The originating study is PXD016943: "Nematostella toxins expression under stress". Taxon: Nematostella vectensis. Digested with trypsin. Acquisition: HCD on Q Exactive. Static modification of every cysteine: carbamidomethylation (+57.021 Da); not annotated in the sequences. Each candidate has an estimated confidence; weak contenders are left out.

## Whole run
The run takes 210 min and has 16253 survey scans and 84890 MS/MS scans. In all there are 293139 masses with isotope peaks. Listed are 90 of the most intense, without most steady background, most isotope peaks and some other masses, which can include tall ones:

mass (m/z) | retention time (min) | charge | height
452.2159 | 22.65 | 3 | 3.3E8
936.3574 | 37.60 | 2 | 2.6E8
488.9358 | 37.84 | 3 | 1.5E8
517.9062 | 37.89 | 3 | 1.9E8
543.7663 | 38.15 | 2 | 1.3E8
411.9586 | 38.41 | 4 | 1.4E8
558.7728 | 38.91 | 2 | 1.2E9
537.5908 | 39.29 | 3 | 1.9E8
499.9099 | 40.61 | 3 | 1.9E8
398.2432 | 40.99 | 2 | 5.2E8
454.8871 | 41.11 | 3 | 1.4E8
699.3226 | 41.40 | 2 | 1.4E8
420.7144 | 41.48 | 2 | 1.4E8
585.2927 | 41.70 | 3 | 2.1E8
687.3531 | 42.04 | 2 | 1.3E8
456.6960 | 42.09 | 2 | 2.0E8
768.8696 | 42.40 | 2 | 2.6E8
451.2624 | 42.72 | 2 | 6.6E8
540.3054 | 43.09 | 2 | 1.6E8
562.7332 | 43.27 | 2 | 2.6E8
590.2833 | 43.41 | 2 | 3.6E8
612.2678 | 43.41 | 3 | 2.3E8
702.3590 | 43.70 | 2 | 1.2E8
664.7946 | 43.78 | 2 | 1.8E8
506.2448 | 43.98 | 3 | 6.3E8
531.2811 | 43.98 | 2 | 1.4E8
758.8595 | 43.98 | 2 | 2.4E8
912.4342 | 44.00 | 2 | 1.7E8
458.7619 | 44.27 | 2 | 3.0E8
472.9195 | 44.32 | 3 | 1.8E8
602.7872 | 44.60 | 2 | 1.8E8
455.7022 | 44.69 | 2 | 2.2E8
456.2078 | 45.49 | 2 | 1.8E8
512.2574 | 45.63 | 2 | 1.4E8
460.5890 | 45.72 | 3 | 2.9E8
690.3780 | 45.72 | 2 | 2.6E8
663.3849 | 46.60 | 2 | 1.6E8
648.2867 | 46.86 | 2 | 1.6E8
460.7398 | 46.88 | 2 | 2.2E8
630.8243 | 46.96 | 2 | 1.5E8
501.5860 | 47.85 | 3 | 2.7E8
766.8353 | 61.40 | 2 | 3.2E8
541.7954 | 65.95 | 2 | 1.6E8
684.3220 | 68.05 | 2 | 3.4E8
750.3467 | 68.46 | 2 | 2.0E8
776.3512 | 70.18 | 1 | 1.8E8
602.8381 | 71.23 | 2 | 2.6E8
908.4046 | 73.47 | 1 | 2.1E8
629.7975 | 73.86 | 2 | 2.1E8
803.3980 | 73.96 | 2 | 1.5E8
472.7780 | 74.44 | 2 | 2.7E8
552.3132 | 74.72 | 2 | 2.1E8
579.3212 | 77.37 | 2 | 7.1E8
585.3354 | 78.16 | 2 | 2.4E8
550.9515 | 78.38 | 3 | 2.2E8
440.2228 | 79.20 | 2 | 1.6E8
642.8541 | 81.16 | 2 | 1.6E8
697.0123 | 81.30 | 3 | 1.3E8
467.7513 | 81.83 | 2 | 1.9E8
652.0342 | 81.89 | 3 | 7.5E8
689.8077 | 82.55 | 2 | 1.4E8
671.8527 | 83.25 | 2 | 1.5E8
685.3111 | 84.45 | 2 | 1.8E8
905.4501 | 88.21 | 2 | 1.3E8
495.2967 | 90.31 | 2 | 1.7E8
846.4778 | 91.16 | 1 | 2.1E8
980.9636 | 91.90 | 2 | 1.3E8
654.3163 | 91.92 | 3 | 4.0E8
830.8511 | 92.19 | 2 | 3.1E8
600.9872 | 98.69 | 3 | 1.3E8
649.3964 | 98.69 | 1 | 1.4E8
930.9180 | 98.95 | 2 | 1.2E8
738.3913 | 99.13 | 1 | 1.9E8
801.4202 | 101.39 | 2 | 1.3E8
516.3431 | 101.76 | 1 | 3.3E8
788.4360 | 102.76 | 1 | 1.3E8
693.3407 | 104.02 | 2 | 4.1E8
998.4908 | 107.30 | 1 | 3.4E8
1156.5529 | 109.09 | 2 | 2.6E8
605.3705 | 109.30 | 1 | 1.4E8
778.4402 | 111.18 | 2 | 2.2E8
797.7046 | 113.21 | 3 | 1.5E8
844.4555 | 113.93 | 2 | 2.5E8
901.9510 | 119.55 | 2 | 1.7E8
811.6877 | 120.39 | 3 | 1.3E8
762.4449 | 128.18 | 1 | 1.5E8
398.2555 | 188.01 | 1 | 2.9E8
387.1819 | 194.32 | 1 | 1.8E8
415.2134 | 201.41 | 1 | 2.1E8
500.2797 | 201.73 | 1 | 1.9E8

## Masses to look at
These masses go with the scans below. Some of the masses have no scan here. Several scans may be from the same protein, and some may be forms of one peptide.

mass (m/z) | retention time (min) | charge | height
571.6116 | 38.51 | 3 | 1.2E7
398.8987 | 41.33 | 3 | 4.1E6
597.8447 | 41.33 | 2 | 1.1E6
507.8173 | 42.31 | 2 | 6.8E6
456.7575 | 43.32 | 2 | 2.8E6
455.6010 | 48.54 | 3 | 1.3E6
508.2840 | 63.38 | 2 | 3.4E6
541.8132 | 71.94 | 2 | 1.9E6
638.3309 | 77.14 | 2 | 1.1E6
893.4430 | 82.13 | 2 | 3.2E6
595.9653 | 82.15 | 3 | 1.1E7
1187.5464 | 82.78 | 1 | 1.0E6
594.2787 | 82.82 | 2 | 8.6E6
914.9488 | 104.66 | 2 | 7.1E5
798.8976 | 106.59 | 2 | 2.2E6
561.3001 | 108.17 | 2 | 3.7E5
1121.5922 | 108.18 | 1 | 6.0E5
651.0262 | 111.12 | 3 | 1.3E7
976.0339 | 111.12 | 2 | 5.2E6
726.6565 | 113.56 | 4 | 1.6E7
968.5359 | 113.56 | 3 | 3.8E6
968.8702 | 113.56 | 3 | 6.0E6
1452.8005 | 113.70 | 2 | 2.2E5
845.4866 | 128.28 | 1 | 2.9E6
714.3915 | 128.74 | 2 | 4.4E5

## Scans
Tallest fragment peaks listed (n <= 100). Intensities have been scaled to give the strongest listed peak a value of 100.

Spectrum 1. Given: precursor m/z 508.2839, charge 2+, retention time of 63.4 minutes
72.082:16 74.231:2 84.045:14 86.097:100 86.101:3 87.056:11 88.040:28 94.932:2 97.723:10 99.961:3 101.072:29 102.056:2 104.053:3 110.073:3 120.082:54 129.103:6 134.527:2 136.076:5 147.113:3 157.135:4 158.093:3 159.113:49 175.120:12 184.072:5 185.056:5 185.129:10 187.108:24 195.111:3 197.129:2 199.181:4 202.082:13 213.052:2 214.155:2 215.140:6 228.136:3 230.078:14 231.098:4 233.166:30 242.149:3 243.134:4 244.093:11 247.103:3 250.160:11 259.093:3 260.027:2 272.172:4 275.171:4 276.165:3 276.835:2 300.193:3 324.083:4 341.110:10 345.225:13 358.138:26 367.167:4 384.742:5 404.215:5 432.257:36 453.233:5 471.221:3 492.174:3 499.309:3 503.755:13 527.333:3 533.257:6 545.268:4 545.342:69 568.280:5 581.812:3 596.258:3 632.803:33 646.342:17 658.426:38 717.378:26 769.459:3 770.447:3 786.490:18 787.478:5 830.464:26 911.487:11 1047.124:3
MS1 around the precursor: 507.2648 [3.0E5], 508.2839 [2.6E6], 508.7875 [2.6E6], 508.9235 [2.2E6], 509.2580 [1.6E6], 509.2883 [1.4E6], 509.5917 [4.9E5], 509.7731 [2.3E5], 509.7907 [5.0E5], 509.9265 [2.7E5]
Matches: {"NDQIISGLR": "high"}
Source protein: Rho GDP-dissociation inhibitor 3 (NEMVEDRAFT_v1g170702, A7SHH6)
Peak labels:
y1 175.120
y3 345.225
y4 432.257
y5 545.342
y6 658.426
y7 786.490
b2 230.078
b3 358.138
b4 471.221
y1-NH3 158.093
y5-H2O 527.333
y7-NH3 769.459
y7-H2O++ 384.742
b2-NH3 213.052
b3-NH3 341.110
a1 87.056
a2 202.082
Imm-Q-NH3 84.045
Imm-L/I 86.097
Imm-D 88.040
Imm-Q 101.072

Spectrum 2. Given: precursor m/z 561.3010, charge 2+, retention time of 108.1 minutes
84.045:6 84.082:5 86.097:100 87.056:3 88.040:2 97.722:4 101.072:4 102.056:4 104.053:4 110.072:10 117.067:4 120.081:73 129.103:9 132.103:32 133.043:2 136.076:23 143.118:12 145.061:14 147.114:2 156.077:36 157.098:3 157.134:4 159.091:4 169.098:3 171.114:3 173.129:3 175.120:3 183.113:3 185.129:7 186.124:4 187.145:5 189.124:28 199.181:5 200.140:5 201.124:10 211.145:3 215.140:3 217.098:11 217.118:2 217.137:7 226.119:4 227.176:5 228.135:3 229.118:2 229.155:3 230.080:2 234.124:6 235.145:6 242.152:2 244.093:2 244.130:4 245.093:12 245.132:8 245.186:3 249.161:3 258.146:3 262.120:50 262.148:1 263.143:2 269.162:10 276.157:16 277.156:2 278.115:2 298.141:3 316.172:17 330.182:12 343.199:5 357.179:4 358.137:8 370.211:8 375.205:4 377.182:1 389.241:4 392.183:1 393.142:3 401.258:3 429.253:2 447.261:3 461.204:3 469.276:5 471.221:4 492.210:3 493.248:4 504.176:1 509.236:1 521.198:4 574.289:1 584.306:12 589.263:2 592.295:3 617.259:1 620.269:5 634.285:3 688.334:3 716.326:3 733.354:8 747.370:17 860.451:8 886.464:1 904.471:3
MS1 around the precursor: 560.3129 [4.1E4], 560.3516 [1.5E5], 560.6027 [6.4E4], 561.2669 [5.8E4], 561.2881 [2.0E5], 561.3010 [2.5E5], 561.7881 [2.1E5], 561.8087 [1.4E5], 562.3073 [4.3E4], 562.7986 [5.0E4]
Matches: {"VYNDQIISGL": "high"}
Source protein: Rho GDP-dissociation inhibitor 3 (NEMVEDRAFT_v1g170702, A7SHH6)
Peak labels:
y1 132.103
y2 189.124
y3 276.157
y4 389.241
b2 263.143
b3 377.182
b4 492.210
b5 620.269
b6 733.354
y2-H2O 171.114
y3-H2O 258.146
b2-H2O 245.132
b6-NH3 716.326
a2 235.145
internal DQI 357.179
internal NDQ 358.137
internal YND 393.142
internal NDQI 471.221
internal YNDQ 521.198
Imm-Q-NH3 84.045
Imm-L/I 86.097
Imm-N 87.056
Imm-D 88.040
Imm-Q 101.072
Imm-Y 136.076

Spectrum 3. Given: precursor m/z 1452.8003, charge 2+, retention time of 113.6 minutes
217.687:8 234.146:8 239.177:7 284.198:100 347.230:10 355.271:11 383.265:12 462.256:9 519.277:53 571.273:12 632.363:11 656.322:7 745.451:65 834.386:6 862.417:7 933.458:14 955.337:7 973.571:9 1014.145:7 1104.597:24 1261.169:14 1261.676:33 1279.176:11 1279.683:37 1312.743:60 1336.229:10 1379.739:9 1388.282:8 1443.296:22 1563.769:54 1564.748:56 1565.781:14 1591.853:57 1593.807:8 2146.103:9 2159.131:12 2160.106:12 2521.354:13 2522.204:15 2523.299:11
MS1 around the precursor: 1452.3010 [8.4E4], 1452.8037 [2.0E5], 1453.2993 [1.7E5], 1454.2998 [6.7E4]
Matches: {"VAIVPTDEKGNPVRDPIELDLIGDISK isolated at M+1": "fairly high"}
Source protein: Rho GDP-dissociation inhibitor 3 (NEMVEDRAFT_v1g170702, A7SHH6)
Peak labels:
y2 234.146
y3 347.230
y4 462.256
y5 519.277
y6 632.363
y7 745.451
y9 973.571
y12 1312.743
y20++ 1104.597
y23 2521.354
y23++ 1261.169
b3 284.198
b4 383.265
b15 1591.853
b20 2159.131
b24++ 1279.176
a4 355.271
p-H2O++ 1443.296
internal PTDEK 571.273
y23++ isotope 1261.676
b24++ isotope 1279.683

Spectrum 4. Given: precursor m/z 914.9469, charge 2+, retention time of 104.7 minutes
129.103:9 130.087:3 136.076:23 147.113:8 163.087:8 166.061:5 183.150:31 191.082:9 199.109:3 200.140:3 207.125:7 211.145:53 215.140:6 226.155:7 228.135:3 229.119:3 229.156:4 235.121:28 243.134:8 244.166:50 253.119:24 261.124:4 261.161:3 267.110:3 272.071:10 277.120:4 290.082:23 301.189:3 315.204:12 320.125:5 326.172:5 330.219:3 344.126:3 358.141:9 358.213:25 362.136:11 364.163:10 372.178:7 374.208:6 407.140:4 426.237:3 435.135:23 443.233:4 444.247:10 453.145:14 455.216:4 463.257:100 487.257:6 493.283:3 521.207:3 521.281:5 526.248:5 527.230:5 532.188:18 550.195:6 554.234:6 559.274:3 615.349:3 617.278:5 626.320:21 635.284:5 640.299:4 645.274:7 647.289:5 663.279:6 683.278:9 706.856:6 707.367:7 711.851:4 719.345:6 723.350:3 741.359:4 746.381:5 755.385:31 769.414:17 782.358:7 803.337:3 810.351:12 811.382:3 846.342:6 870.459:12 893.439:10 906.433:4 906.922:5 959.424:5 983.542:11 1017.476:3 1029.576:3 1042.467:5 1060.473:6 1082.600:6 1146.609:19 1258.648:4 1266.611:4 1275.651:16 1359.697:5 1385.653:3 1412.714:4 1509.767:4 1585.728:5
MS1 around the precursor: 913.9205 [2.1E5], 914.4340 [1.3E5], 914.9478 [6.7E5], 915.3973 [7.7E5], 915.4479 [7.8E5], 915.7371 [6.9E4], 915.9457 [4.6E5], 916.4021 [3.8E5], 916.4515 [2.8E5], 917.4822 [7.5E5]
Matches: {"[+43.0058]-FEPHEYLTPIDEAPK": "medium"}
Source protein: Rho GDP-dissociation inhibitor 3 (NEMVEDRAFT_v1g170702, A7SHH6), if the peptide is right
Peak labels:
y1 147.113
y2 244.166
y3 315.204
y4 444.247
y5 559.274
y7 769.414
y8 870.459
y9 983.542
y10 1146.609
y11 1275.651
y12 1412.714
y12++ 706.856
y13 1509.767
y13++ 755.385
b1 191.082
b2 320.125
b4 554.234
b5 683.278
b6 846.342
b7 959.424
b8 1060.473
b11 1385.653
b13 1585.728
y1-H2O 129.103
y1-NH3 130.087
y2-H2O 226.155
y4-H2O 426.237
y13-H2O++ 746.381
y14-NH3++ 811.382
b8-H2O 1042.467
a1 163.087
p-NH3++ 906.433
internal PID 326.172
internal EPH 364.163
internal PIDE 455.216
internal PIDEA 526.248
internal PHEY 527.230
internal PHEYLT 741.359
Imm-Y 136.076

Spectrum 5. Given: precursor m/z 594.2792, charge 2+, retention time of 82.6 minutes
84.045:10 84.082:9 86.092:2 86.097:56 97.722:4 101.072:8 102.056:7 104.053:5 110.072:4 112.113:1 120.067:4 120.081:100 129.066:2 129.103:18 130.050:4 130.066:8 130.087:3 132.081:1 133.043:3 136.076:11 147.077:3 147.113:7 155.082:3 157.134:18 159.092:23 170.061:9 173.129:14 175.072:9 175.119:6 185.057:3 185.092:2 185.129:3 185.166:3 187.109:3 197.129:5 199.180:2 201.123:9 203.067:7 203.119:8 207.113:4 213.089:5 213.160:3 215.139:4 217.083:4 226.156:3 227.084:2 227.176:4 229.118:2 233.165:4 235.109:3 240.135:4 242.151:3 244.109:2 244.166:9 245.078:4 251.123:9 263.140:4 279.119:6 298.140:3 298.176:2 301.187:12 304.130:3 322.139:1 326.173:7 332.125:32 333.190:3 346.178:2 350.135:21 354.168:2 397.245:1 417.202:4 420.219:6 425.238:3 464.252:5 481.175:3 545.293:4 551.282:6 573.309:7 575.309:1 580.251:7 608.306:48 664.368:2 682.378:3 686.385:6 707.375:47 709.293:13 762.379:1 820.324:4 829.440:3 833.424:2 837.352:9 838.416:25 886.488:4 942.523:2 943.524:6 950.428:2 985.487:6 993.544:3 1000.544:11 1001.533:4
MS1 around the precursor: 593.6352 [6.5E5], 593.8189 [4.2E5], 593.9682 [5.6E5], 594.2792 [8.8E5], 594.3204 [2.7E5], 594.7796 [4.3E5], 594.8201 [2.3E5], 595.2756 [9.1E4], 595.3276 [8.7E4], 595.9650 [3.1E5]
Matches: {"DSFMVGSYGPK": "high"}
Source protein: Rho GDP-dissociation inhibitor 3 (NEMVEDRAFT_v1g170702, A7SHH6)
Peak labels:
y1 147.113
y2 244.166
y3 301.187
y4 464.252
y5 551.282
y6 608.306
y7 707.375
y8 838.416
y9 985.487
b2 203.067
b3 350.135
b4 481.175
b5 580.251
y1-H2O 129.103
y1-NH3 130.087
y2-H2O 226.156
b2-H2O 185.057
b3-H2O 332.125
a2 175.072
a3 322.139
internal GP 155.082
internal SF-CO 207.113
internal SF 235.109
internal FM-CO 251.123
internal FM 279.119
Imm-K-NH3 84.082
Imm-M 104.053
Imm-F 120.081
Imm-Y 136.076
Apparently also in the isolation window: EKPDLVFLQECSSAR/3 at m/z 593.63, with y1 175.119, y3 333.190, y4 420.219, b6 682.378, y6 709.293, y7 837.352

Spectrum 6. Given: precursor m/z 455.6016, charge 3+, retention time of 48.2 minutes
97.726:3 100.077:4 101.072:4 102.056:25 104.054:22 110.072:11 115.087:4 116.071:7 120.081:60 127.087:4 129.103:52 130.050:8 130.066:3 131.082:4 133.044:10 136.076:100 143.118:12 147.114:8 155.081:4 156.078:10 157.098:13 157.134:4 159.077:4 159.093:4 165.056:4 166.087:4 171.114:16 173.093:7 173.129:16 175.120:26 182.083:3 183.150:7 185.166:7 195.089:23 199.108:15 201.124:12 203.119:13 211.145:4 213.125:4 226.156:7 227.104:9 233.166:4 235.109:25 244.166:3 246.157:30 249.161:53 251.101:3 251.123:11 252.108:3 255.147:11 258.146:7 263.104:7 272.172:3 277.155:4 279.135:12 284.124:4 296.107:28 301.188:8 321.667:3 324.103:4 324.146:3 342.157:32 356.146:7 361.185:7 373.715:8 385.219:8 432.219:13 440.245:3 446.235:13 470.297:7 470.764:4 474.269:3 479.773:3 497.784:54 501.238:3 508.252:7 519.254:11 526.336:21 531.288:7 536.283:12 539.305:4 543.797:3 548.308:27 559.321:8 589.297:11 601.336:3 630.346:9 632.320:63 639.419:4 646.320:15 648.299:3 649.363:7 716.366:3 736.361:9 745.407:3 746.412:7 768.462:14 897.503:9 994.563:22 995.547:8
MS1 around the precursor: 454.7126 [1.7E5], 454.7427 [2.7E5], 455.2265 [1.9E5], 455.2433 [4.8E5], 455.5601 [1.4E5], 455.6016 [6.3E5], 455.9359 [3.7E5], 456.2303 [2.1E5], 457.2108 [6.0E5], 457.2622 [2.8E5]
Matches: {"LGVTPEELPKGPK": "high"}
Source protein: Rho GDP-dissociation inhibitor 3 (NEMVEDRAFT_v1g170702, A7SHH6)
Peak labels:
y1 147.114
y2 244.166
y3 301.188
y5 526.336
y6 639.419
y7 768.462
y8 897.503
y9 994.563
y9++ 497.784
y10++ 548.308
b2 171.114
y1-H2O 129.103
y2-H2O 226.156
y10-H2O++ 539.305
b12-NH3++ 601.336
a2 143.118
Imm-E 102.056

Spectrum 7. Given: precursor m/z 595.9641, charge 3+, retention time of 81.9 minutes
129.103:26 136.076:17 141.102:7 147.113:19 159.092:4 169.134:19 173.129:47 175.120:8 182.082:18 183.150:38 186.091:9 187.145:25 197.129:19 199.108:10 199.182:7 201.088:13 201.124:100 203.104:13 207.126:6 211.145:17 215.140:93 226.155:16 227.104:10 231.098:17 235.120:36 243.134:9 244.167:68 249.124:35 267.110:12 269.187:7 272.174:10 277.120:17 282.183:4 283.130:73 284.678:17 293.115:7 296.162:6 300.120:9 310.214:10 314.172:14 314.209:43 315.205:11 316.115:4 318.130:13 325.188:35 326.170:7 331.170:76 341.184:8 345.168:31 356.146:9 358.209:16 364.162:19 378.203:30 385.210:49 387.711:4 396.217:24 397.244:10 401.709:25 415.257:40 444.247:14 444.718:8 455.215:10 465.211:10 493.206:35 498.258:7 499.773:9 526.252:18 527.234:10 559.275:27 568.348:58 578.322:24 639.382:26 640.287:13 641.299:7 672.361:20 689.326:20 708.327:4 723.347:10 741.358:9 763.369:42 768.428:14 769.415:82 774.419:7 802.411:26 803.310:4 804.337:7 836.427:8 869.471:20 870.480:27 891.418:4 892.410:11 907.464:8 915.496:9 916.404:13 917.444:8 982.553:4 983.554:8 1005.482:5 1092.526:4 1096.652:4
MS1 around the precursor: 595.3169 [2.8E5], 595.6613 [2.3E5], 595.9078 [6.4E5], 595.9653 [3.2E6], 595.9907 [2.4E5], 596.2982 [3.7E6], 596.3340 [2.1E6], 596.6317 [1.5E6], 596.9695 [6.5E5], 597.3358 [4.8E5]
Matches: {"FEPHEYLTPIDEAPK": "high"}
Source protein: Rho GDP-dissociation inhibitor 3 (NEMVEDRAFT_v1g170702, A7SHH6)
Peak labels:
y1 147.113
y2 244.167
y3 315.205
y4 444.247
y5 559.275
y6 672.361
y7 769.415
y7++ 385.210
y9 983.554
b2 277.120
y1-H2O 129.103
y2-H2O 226.155
a2 249.124
Imm-Y 136.076

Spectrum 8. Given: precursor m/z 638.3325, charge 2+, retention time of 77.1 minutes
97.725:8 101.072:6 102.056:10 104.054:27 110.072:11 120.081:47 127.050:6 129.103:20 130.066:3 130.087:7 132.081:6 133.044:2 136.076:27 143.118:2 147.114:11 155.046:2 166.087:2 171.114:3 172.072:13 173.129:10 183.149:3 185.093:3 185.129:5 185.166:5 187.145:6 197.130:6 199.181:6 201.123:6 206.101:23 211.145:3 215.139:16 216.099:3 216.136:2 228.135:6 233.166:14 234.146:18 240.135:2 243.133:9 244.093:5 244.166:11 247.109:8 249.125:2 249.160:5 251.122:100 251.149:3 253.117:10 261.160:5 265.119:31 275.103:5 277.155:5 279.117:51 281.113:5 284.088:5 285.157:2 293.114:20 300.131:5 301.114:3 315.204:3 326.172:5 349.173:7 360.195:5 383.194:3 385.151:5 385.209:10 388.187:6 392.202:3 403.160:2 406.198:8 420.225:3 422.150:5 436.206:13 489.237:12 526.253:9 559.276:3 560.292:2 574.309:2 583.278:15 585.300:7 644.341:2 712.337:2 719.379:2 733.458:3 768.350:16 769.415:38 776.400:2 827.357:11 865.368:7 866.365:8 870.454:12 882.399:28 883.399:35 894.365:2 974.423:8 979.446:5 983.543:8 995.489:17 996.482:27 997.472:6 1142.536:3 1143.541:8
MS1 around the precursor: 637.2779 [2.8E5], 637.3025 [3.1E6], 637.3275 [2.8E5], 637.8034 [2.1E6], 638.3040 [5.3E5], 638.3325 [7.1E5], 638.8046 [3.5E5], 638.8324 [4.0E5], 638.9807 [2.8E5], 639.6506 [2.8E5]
Relative to scan 7, the neutral mass is about 510.22 Da lighter. Shared peaks include scan 7's y1, y2, y3, y5, y7, y7++ and y9.
Matches: {"EYLTPIDEAPK": "high"}
Source protein: Rho GDP-dissociation inhibitor 3 (NEMVEDRAFT_v1g170702, A7SHH6)
Peak labels:
y1 147.114
y2 244.166
y3 315.204
y5 559.276
y7 769.415
y7++ 385.209
y8 870.454
y9 983.543
b2 293.114
b3 406.198
y1-H2O 129.103
y1-NH3 130.087
b2-H2O 275.103
b3-H2O 388.187
b4-H2O 489.237
a1 102.056
a2 265.119
internal PID 326.172
internal PIDEA 526.253
Imm-Y 136.076

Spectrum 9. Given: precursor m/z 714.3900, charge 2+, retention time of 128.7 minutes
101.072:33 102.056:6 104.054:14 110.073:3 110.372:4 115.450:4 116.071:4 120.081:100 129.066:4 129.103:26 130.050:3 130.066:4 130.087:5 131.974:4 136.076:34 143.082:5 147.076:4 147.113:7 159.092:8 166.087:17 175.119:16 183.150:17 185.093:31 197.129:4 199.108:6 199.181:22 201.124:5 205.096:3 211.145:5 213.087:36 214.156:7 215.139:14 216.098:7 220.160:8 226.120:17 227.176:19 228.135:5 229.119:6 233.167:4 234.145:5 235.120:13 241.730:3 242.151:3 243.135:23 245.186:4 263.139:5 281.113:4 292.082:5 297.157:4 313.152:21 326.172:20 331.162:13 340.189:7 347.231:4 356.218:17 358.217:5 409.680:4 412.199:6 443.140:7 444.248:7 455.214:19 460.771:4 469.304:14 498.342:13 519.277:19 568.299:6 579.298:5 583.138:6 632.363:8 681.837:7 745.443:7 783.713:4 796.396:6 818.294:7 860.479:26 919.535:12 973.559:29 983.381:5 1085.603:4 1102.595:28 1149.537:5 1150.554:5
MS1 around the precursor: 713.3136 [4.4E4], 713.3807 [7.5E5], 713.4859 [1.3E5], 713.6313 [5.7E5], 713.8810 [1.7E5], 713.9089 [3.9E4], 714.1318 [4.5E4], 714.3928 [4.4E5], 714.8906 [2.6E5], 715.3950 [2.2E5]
Matches: {"DPIELDLIGDISK": "high"}
Source protein: Rho GDP-dissociation inhibitor 3 (NEMVEDRAFT_v1g170702, A7SHH6)
Peak labels:
y1 147.113
y2 234.145
y3 347.231
y5 519.277
y6 632.363
y7 745.443
y8 860.479
y9 973.559
y10 1102.595
b2 213.087
b3 326.172
b4 455.214
b5 568.299
y1-H2O 129.103
y1-NH3 130.087
y4-H2O 444.248
a2 185.093
internal PIE 340.189
internal IEL 356.218
Imm-E 102.056

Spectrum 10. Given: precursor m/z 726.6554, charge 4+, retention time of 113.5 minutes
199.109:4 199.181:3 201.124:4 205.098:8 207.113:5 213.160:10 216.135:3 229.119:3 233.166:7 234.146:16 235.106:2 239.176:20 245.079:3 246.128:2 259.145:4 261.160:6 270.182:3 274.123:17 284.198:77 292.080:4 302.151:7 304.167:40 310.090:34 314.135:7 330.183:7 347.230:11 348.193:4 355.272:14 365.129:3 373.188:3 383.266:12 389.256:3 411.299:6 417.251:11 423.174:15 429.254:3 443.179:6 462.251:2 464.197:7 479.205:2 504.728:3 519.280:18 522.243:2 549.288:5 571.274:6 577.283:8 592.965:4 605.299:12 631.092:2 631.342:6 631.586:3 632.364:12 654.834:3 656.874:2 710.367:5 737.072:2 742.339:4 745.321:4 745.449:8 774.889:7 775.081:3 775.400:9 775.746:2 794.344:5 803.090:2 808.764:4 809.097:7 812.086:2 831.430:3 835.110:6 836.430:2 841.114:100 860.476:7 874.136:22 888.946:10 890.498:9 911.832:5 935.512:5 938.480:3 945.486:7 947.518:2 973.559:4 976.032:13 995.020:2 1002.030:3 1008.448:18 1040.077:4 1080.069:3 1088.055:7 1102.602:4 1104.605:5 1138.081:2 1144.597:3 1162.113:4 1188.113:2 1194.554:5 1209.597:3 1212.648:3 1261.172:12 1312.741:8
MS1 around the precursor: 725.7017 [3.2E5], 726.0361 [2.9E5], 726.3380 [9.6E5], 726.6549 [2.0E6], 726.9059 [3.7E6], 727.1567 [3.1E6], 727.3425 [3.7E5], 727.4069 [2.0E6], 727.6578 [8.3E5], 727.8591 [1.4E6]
Compared with scan 9, this peptide measures about 1475.83 Da heavier. Shared peaks include that scan's y2, y3, y5, y6, y7, y8, y9 and y10.
Matches: {"VAIVPTDEKGNPVRDPIELDLIGDISK": "high"}
Source protein: Rho GDP-dissociation inhibitor 3 (NEMVEDRAFT_v1g170702, A7SHH6)
Peak labels:
y2 234.146
y3 347.230
y5 519.280
y6 632.364
y7 745.449
y8 860.476
y9 973.559
y10 1102.602
y12 1312.741
y12++ 656.874
y16++ 890.498
y17++ 947.518
y18++ 976.032
y19++ 1040.077
y20++ 1104.605
y21++ 1162.113
y21+++ 775.081
y22++ 1212.648
y22+++ 808.764
y23++ 1261.172
y23+++ 841.114
y24+++ 874.136
y25+++ 911.832
y26+++ 935.512
b3 284.198
b4 383.266
b20++ 1080.069
y2-H2O 216.135
a4 355.272
internal PT 199.109
internal IS 201.124
internal IV 213.160
internal LD 229.119
internal DE 245.079
internal PTD 314.135
internal PTDE 443.179
internal PTDEK 571.274
y22+++ isotope 809.097

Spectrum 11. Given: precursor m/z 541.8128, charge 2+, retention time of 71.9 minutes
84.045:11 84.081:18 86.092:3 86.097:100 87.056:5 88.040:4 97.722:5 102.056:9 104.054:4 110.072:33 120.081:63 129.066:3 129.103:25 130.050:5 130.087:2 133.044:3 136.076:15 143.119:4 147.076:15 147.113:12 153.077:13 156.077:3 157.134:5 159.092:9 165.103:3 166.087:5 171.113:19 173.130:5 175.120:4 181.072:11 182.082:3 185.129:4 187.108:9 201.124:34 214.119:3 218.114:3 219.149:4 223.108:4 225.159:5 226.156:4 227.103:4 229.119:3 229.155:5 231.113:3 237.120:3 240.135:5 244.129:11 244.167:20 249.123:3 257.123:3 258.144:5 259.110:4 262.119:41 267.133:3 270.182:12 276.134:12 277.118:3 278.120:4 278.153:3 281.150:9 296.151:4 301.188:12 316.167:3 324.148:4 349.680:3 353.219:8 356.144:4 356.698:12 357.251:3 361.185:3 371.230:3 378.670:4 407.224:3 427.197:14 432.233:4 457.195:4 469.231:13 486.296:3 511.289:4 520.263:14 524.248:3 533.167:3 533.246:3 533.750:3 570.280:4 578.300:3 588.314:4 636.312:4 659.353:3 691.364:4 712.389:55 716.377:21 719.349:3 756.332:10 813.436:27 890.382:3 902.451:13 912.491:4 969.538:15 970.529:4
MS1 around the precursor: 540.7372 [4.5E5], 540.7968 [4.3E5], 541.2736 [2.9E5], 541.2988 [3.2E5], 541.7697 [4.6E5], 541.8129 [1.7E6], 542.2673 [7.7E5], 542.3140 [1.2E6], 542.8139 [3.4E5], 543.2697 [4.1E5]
Relative to scan 6, this peptide measures about 282.17 Da lighter. The peaks in common include that scan's b2, y1 and y2. Shifted by that mass, divided by the ion's charge: that scan's y6 to 357.251 (y3 here), y7 to 486.296 (y4 here), y9 to 712.389 (y6 here), y9++ to 356.698 (y6++ here), y10++ to 407.224 (y7++ here).
Matches: {"LGVTPEELPK": "high"}
Source protein: Rho GDP-dissociation inhibitor 3 (NEMVEDRAFT_v1g170702, A7SHH6)
Peak labels:
y1 147.113
y2 244.167
y3 357.251
y4 486.296
y6 712.389
y6++ 356.698
y7 813.436
y7++ 407.224
b2 171.113
b3 270.182
b4 371.230
y1-H2O 129.103
y1-NH3 130.087
y2-H2O 226.156
b4-H2O 353.219
a2 143.119
internal GVT-H2O 240.135
internal GVT 258.144
internal PEE 356.144
internal TPEE 457.195
internal PEEL 469.231
Imm-E-H2O 84.045
Imm-K-NH3 84.081
Imm-L/I 86.097
Imm-E 102.056

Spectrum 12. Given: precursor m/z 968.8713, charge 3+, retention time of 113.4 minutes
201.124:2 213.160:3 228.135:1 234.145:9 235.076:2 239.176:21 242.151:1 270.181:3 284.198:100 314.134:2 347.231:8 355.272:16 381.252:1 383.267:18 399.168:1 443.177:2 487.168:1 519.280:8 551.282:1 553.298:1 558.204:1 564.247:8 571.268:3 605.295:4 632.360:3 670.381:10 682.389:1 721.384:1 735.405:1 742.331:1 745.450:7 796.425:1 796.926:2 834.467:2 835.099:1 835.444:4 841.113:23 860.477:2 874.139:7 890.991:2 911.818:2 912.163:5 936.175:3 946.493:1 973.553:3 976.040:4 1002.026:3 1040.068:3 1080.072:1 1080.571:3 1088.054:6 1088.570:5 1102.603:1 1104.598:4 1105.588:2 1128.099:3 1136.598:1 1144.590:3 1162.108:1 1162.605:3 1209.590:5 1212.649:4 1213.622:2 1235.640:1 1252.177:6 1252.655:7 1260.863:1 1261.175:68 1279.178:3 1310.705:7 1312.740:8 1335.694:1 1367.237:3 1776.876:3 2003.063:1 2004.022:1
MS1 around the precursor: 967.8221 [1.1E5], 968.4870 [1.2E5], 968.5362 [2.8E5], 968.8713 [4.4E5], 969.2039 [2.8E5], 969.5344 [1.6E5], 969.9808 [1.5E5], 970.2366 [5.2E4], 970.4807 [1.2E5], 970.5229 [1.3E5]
Matches: {"VAIVPTDEKGNPVRDPIELDLIGDISK isolated at M+1": "high"}
Source protein: Rho GDP-dissociation inhibitor 3 (NEMVEDRAFT_v1g170702, A7SHH6)
Peak labels:
y2 234.145
y3 347.231
y5 519.280
y6 632.360
y7 745.450
y8 860.477
y9 973.553
y10 1102.603
y12 1312.740
y18++ 976.040
y19++ 1040.068
y20++ 1104.598
y21++ 1162.108
y22++ 1212.649
y23++ 1261.175
y24++ 1310.705
y24+++ 874.139
y25++ 1367.237
b3 284.198
b4 383.267
b15++ 796.425
b20++ 1080.072
b21++ 1136.598
b24++ 1279.178
y23-H2O++ 1252.177
y23-NH3++ 1252.655
b21-NH3++ 1128.099
a4 355.272
internal IS 201.124
internal IV 213.160
internal PTD 314.134
internal AIVP 381.252
internal PTDE 443.177
b15++ isotope 796.926
b20++ isotope 1080.571
y21++ isotope 1162.605

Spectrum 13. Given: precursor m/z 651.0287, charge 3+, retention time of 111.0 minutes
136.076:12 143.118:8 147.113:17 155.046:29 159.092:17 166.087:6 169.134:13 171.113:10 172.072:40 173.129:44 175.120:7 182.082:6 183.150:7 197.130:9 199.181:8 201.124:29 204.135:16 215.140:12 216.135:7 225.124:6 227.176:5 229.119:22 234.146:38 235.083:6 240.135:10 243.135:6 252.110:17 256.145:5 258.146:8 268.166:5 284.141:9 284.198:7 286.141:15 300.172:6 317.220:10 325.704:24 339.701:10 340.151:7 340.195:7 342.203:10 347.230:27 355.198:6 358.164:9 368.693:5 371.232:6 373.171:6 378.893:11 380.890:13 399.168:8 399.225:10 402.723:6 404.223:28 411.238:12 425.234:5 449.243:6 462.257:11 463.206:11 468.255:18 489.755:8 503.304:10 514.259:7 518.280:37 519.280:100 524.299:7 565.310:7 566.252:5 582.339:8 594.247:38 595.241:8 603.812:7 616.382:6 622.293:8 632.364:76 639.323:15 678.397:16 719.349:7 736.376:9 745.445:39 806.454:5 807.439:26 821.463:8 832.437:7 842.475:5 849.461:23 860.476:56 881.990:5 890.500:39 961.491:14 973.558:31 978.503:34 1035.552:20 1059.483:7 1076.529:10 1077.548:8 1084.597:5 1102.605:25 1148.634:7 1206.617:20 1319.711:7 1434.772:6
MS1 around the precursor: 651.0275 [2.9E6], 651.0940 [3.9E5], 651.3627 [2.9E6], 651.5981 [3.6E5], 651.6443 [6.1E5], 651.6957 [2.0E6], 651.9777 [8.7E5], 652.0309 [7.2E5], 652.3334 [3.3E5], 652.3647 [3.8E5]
Compared with scan 9, this peptide measures about 523.30 Da heavier. Shared peaks include scan 9's y2, y3, y5, y6, y7, y8, y9 and y10. Shifted by that mass: scan 9's b2 to 736.376 (b7 here), b3 to 849.461 (b8 here), b4 to 978.503 (b9 here).
Matches: {"GNPVRDPIELDLIGDISK": "high"}
Source protein: Rho GDP-dissociation inhibitor 3 (NEMVEDRAFT_v1g170702, A7SHH6)
Peak labels:
y1 147.113
y2 234.146
y3 347.230
y4 462.257
y5 519.280
y6 632.364
y7 745.445
y8 860.476
y9 973.558
y10 1102.605
y16++ 890.500
b2 172.072
b5 524.299
b6 639.323
b7 736.376
b7++ 368.693
b8 849.461
b8++ 425.234
b9 978.503
b9++ 489.755
b11 1206.617
b11++ 603.812
b12 1319.711
y2-H2O 216.135
y10-H2O 1084.597
y16-NH3++ 881.990
b2-NH3 155.046
b6-NH3 622.293
b7-NH3 719.349
b8-NH3 832.437
a8 821.463
internal IG-CO 143.118
internal PV-CO 169.134
internal IG 171.113
internal IS-CO 173.129
internal PV 197.130
internal LI-CO 199.181
internal IS 201.124
internal IE-CO 215.140
internal IE-H2O 225.124
internal LI 227.176
internal LD 229.119
internal IE 243.135
internal LIG 284.198
internal IGD 286.141
internal ELD-H2O 340.151
internal LDL 342.203
internal ELD 358.164
internal GDIS 373.171
internal DLIG 399.225
internal PVRD 468.255
internal PVRDP 565.310
internal PVRDPI 678.397

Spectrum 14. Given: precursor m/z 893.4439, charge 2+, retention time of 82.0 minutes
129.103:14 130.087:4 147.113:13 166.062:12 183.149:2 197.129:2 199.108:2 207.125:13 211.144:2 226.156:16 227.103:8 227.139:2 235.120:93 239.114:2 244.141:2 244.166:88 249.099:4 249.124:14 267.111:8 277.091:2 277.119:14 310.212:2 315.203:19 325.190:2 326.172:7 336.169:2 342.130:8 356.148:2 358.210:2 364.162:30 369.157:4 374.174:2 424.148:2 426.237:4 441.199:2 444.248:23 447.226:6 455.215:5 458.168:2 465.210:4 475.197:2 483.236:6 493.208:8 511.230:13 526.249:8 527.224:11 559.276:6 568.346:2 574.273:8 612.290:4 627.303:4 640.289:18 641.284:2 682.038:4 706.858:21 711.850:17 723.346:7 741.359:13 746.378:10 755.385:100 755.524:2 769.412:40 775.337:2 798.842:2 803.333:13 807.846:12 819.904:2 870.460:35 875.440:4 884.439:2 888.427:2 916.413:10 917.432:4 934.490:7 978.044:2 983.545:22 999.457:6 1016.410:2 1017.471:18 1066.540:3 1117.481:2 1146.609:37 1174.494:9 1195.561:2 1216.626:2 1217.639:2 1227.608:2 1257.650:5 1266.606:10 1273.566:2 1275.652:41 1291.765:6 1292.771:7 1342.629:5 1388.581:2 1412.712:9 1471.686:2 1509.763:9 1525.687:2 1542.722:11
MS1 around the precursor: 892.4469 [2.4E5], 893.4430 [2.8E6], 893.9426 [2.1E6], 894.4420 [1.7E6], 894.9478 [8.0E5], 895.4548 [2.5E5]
Same neutral mass as scan 7, in a different charge state and at about the same time. Recurring here: scan 7's b2, y1, y2, y3, y4, y5, y7 and y9.
Matches: {"FEPHEYLTPIDEAPK": "high"}
Source protein: Rho GDP-dissociation inhibitor 3 (NEMVEDRAFT_v1g170702, A7SHH6)
Peak labels:
y1 147.113
y2 244.166
y3 315.203
y4 444.248
y5 559.276
y7 769.412
y8 870.460
y9 983.545
y10 1146.609
y11 1275.652
y12 1412.712
y12++ 706.858
y13 1509.763
y13++ 755.385
y14++ 819.904
b2 277.119
b3 374.174
b4 511.230
b6 803.333
b8 1017.471
b10 1227.608
b11 1342.629
b12 1471.686
b13 1542.722
y1-H2O 129.103
y1-NH3 130.087
y2-H2O 226.156
y2-NH3 227.139
y4-H2O 426.237
y11-H2O 1257.650
y13-H2O++ 746.378
b8-H2O 999.457
a2 249.124
a4 483.236
p-H2O++ 884.439
internal PI-CO 183.149
internal TP 199.108
internal PH-CO 207.125
internal PI 211.144
internal EP 227.103
internal PH 235.120
internal HE-CO 239.114
internal HE-H2O 249.099
internal HE 267.111
internal PID 326.172
internal EPH 364.162
internal PIDE 455.215
internal EPHE 493.208
internal PIDEA 526.249
internal PHEY 527.224
internal PHEYLT 741.359

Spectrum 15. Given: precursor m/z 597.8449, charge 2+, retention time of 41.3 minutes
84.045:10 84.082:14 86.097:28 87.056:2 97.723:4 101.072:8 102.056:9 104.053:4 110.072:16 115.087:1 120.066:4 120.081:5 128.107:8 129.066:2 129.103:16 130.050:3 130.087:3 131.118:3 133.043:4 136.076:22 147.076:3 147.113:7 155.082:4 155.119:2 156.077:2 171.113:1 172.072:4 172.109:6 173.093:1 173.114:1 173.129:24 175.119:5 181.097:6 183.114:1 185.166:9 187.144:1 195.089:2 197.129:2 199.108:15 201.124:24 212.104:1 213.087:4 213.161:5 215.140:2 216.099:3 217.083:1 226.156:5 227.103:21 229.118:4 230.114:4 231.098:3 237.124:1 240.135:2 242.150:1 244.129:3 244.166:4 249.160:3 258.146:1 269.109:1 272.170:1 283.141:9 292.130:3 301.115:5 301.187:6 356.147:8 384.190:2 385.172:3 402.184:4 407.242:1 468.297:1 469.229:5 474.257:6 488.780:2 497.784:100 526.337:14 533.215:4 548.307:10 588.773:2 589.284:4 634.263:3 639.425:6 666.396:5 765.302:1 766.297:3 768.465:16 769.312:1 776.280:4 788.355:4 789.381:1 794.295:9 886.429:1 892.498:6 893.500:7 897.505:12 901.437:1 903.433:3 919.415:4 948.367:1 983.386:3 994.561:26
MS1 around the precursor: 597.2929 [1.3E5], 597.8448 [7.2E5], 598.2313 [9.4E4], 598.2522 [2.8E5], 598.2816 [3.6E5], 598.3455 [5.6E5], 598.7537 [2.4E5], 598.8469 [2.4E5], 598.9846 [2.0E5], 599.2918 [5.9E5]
Against scan 6, this peptide measures about 170.11 Da lighter. Shared peaks include scan 6's y3, y5, y6, y7, y8, y9, y9++ and y10++.
Matches: {"VTPEELPKGPK": "high"}
Source protein: Rho GDP-dissociation inhibitor 3 (NEMVEDRAFT_v1g170702, A7SHH6)
Peak labels:
y1 147.113
y2 244.166
y3 301.187
y5 526.337
y6 639.425
y7 768.465
y8 897.505
y9 994.561
y9++ 497.784
y10++ 548.307
b2 201.124
y1-H2O 129.103
y1-NH3 130.087
y2-H2O 226.156
y9-H2O++ 488.780
b2-H2O 183.114
a2 173.129
internal GP 155.082
internal TP-CO 171.113
internal TP-H2O 181.097
internal TP 199.108
internal PE 227.103
internal PEE 356.147
internal PEEL 469.229
Imm-E-H2O 84.045
Imm-K-NH3 84.082
Imm-L/I 86.097
Imm-E 102.056

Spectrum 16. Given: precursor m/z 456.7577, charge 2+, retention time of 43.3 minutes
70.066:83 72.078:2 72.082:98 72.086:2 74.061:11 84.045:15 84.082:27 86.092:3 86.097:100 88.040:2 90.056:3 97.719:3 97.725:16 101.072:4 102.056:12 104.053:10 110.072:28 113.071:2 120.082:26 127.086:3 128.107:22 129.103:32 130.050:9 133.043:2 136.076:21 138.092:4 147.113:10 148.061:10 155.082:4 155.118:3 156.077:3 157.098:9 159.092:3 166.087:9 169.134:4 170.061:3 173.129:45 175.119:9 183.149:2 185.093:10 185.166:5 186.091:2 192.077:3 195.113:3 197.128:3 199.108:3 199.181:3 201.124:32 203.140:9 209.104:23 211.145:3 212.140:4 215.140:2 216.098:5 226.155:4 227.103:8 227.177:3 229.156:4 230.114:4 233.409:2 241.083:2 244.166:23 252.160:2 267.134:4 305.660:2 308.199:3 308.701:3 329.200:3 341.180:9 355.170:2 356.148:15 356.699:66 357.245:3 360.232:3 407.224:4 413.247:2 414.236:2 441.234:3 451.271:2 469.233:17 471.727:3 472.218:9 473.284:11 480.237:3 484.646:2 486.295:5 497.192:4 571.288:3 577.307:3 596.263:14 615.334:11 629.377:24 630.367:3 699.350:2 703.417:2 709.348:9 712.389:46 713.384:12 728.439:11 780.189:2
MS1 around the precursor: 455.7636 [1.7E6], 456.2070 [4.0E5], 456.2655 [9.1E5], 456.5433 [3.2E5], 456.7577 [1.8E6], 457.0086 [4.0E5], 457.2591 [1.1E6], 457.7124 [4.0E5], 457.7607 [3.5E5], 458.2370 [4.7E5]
Compared with scan 11, this peptide measures about 170.11 Da lighter. The peaks in common include scan 11's y1, y2, y4, y6, y6++ and y7++. Moved by the same mass: scan 11's b4 to 201.124 (b2 here).
Matches: {"VTPEELPK": "high"}
Source protein: Rho GDP-dissociation inhibitor 3 (NEMVEDRAFT_v1g170702, A7SHH6)
Peak labels:
y1 147.113
y2 244.166
y4 486.295
y5 615.334
y6 712.389
y6++ 356.699
y7++ 407.224
b2 201.124
y1-H2O 129.103
y2-H2O 226.155
a2 173.129
internal LP-CO 183.149
internal TP 199.108
internal LP 211.145
internal PE 227.103
internal PEE 356.148
internal PEEL 469.233
Imm-P 70.066
Imm-V 72.082
Imm-T 74.061
Imm-E-H2O 84.045
Imm-K-NH3 84.082
Imm-L/I 86.097
Imm-E 102.056

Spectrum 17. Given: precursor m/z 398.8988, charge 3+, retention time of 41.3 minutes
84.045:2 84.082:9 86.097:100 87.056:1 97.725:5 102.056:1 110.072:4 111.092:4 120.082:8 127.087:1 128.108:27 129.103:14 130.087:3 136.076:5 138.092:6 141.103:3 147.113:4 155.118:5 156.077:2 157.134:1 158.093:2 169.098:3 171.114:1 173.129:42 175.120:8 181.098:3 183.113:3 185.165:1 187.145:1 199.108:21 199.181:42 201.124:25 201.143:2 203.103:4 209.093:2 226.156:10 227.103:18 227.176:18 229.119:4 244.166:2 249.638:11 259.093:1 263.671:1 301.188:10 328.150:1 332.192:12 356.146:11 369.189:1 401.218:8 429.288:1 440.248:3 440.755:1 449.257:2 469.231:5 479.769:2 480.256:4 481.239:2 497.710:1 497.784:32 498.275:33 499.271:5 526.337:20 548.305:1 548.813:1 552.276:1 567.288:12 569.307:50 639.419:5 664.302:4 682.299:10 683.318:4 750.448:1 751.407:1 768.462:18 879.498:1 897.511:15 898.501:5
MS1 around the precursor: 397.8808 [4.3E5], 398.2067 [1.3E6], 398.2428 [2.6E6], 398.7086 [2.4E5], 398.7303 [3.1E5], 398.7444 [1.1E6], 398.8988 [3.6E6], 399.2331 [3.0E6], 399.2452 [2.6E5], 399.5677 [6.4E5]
Same neutral mass as scan 15, at another charge and at about the same time. The peaks in common include scan 15's y2, y3, y5, y6, y7, y8, y9++ and y10++.
Matches: {"VTPEELPKGPK": "high"}
Source protein: Rho GDP-dissociation inhibitor 3 (NEMVEDRAFT_v1g170702, A7SHH6)
Peak labels:
y1 147.113
y2 244.166
y3 301.188
y5 526.337
y5++ 263.671
y6 639.419
y7 768.462
y8 897.511
y8++ 449.257
y9++ 497.784
y9+++ 332.192
y10++ 548.305
b2 201.124
y1-H2O 129.103
y1-NH3 130.087
y2-H2O 226.156
y7-H2O 750.448
y8-H2O 879.498
y8-H2O++ 440.248
b2-H2O 183.113
a2 173.129
internal TP-CO 171.114
internal TP-H2O 181.098
internal TP 199.108
internal PE-H2O 209.093
internal PE 227.103
internal EE 259.093
internal TPE 328.150
internal PEE 356.146
internal PEEL 469.231
Imm-E-H2O 84.045
Imm-K-NH3 84.082
Imm-L/I 86.097
Imm-E 102.056

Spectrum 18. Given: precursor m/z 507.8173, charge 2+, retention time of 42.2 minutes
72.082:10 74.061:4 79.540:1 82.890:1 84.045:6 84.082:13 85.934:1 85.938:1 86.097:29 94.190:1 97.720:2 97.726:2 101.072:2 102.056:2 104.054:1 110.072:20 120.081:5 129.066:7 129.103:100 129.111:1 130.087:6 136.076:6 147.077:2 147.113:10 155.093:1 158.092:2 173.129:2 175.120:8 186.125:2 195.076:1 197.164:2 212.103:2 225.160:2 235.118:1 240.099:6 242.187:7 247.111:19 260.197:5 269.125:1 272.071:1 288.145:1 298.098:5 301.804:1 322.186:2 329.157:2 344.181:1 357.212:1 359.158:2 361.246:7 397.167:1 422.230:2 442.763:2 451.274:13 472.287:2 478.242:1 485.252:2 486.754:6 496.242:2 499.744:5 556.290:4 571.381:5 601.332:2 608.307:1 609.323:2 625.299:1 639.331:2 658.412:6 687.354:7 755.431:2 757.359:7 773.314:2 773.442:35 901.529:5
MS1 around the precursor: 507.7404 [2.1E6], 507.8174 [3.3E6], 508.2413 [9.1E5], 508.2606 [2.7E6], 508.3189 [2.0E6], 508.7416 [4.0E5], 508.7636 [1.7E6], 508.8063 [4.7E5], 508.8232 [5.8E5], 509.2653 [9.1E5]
Matches: {"LKDSPITIK": "high"}
Source protein: Rho GDP-dissociation inhibitor 3 (NEMVEDRAFT_v1g170702, A7SHH6)
Peak labels:
y1 147.113
y2 260.197
y3 361.246
y5 571.381
y6 658.412
y7 773.442
y8 901.529
y8++ 451.274
b2 242.187
b3 357.212
b7 755.431
y1-H2O 129.103
y1-NH3 130.087
y8-NH3++ 442.763
b2-NH3 225.160
Imm-T 74.061
Imm-K-NH3 84.082
Imm-L/I 86.097

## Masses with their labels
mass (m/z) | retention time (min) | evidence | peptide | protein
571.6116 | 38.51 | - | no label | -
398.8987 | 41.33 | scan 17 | VTPEELPKGPK | Rho GDP-dissociation inhibitor 3 (A7SHH6)
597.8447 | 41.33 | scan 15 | VTPEELPKGPK | Rho GDP-dissociation inhibitor 3 (A7SHH6)
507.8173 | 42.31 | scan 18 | LKDSPITIK | Rho GDP-dissociation inhibitor 3 (A7SHH6)
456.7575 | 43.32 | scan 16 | VTPEELPK | Rho GDP-dissociation inhibitor 3 (A7SHH6)
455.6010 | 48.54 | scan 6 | LGVTPEELPKGPK | Rho GDP-dissociation inhibitor 3 (A7SHH6)
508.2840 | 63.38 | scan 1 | NDQIISGLR | Rho GDP-dissociation inhibitor 3 (A7SHH6)
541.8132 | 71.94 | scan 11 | LGVTPEELPK | Rho GDP-dissociation inhibitor 3 (A7SHH6)
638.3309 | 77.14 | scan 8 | EYLTPIDEAPK | Rho GDP-dissociation inhibitor 3 (A7SHH6)
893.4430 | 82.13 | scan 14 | FEPHEYLTPIDEAPK | Rho GDP-dissociation inhibitor 3 (A7SHH6)
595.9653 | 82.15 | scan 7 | FEPHEYLTPIDEAPK | Rho GDP-dissociation inhibitor 3 (A7SHH6)
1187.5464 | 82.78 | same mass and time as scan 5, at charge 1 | DSFMVGSYGPK | Rho GDP-dissociation inhibitor 3 (A7SHH6)
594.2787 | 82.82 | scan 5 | DSFMVGSYGPK | Rho GDP-dissociation inhibitor 3 (A7SHH6)
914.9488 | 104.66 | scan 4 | [+43.0058]-FEPHEYLTPIDEAPK (uncertain) | Rho GDP-dissociation inhibitor 3 (A7SHH6), if the peptide is right
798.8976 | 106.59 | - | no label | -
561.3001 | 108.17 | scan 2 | VYNDQIISGL | Rho GDP-dissociation inhibitor 3 (A7SHH6)
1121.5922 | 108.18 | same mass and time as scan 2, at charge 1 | VYNDQIISGL | Rho GDP-dissociation inhibitor 3 (A7SHH6)
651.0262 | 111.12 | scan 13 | GNPVRDPIELDLIGDISK | Rho GDP-dissociation inhibitor 3 (A7SHH6)
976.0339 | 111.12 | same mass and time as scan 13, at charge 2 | GNPVRDPIELDLIGDISK | Rho GDP-dissociation inhibitor 3 (A7SHH6)
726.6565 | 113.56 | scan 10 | VAIVPTDEKGNPVRDPIELDLIGDISK | Rho GDP-dissociation inhibitor 3 (A7SHH6)
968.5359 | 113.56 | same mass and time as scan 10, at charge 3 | VAIVPTDEKGNPVRDPIELDLIGDISK | Rho GDP-dissociation inhibitor 3 (A7SHH6)
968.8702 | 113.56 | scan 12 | VAIVPTDEKGNPVRDPIELDLIGDISK isolated at M+1 | Rho GDP-dissociation inhibitor 3 (A7SHH6)
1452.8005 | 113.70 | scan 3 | VAIVPTDEKGNPVRDPIELDLIGDISK isolated at M+1 | Rho GDP-dissociation inhibitor 3 (A7SHH6)
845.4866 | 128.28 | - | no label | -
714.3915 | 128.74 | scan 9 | DPIELDLIGDISK | Rho GDP-dissociation inhibitor 3 (A7SHH6)

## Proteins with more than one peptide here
- Scans 1, 2, 3, 5, 6, 7, 8, 9, 10, 11, 12, 13, 14, 15, 16, 17 and 18: 13 peptides of Rho GDP-dissociation inhibitor 3 (NEMVEDRAFT_v1g170702, A7SHH6). These scans cover residues 51-63, 70-105, 118-128 and 143-168 of its 204 residues. Scan 4 may belong here too.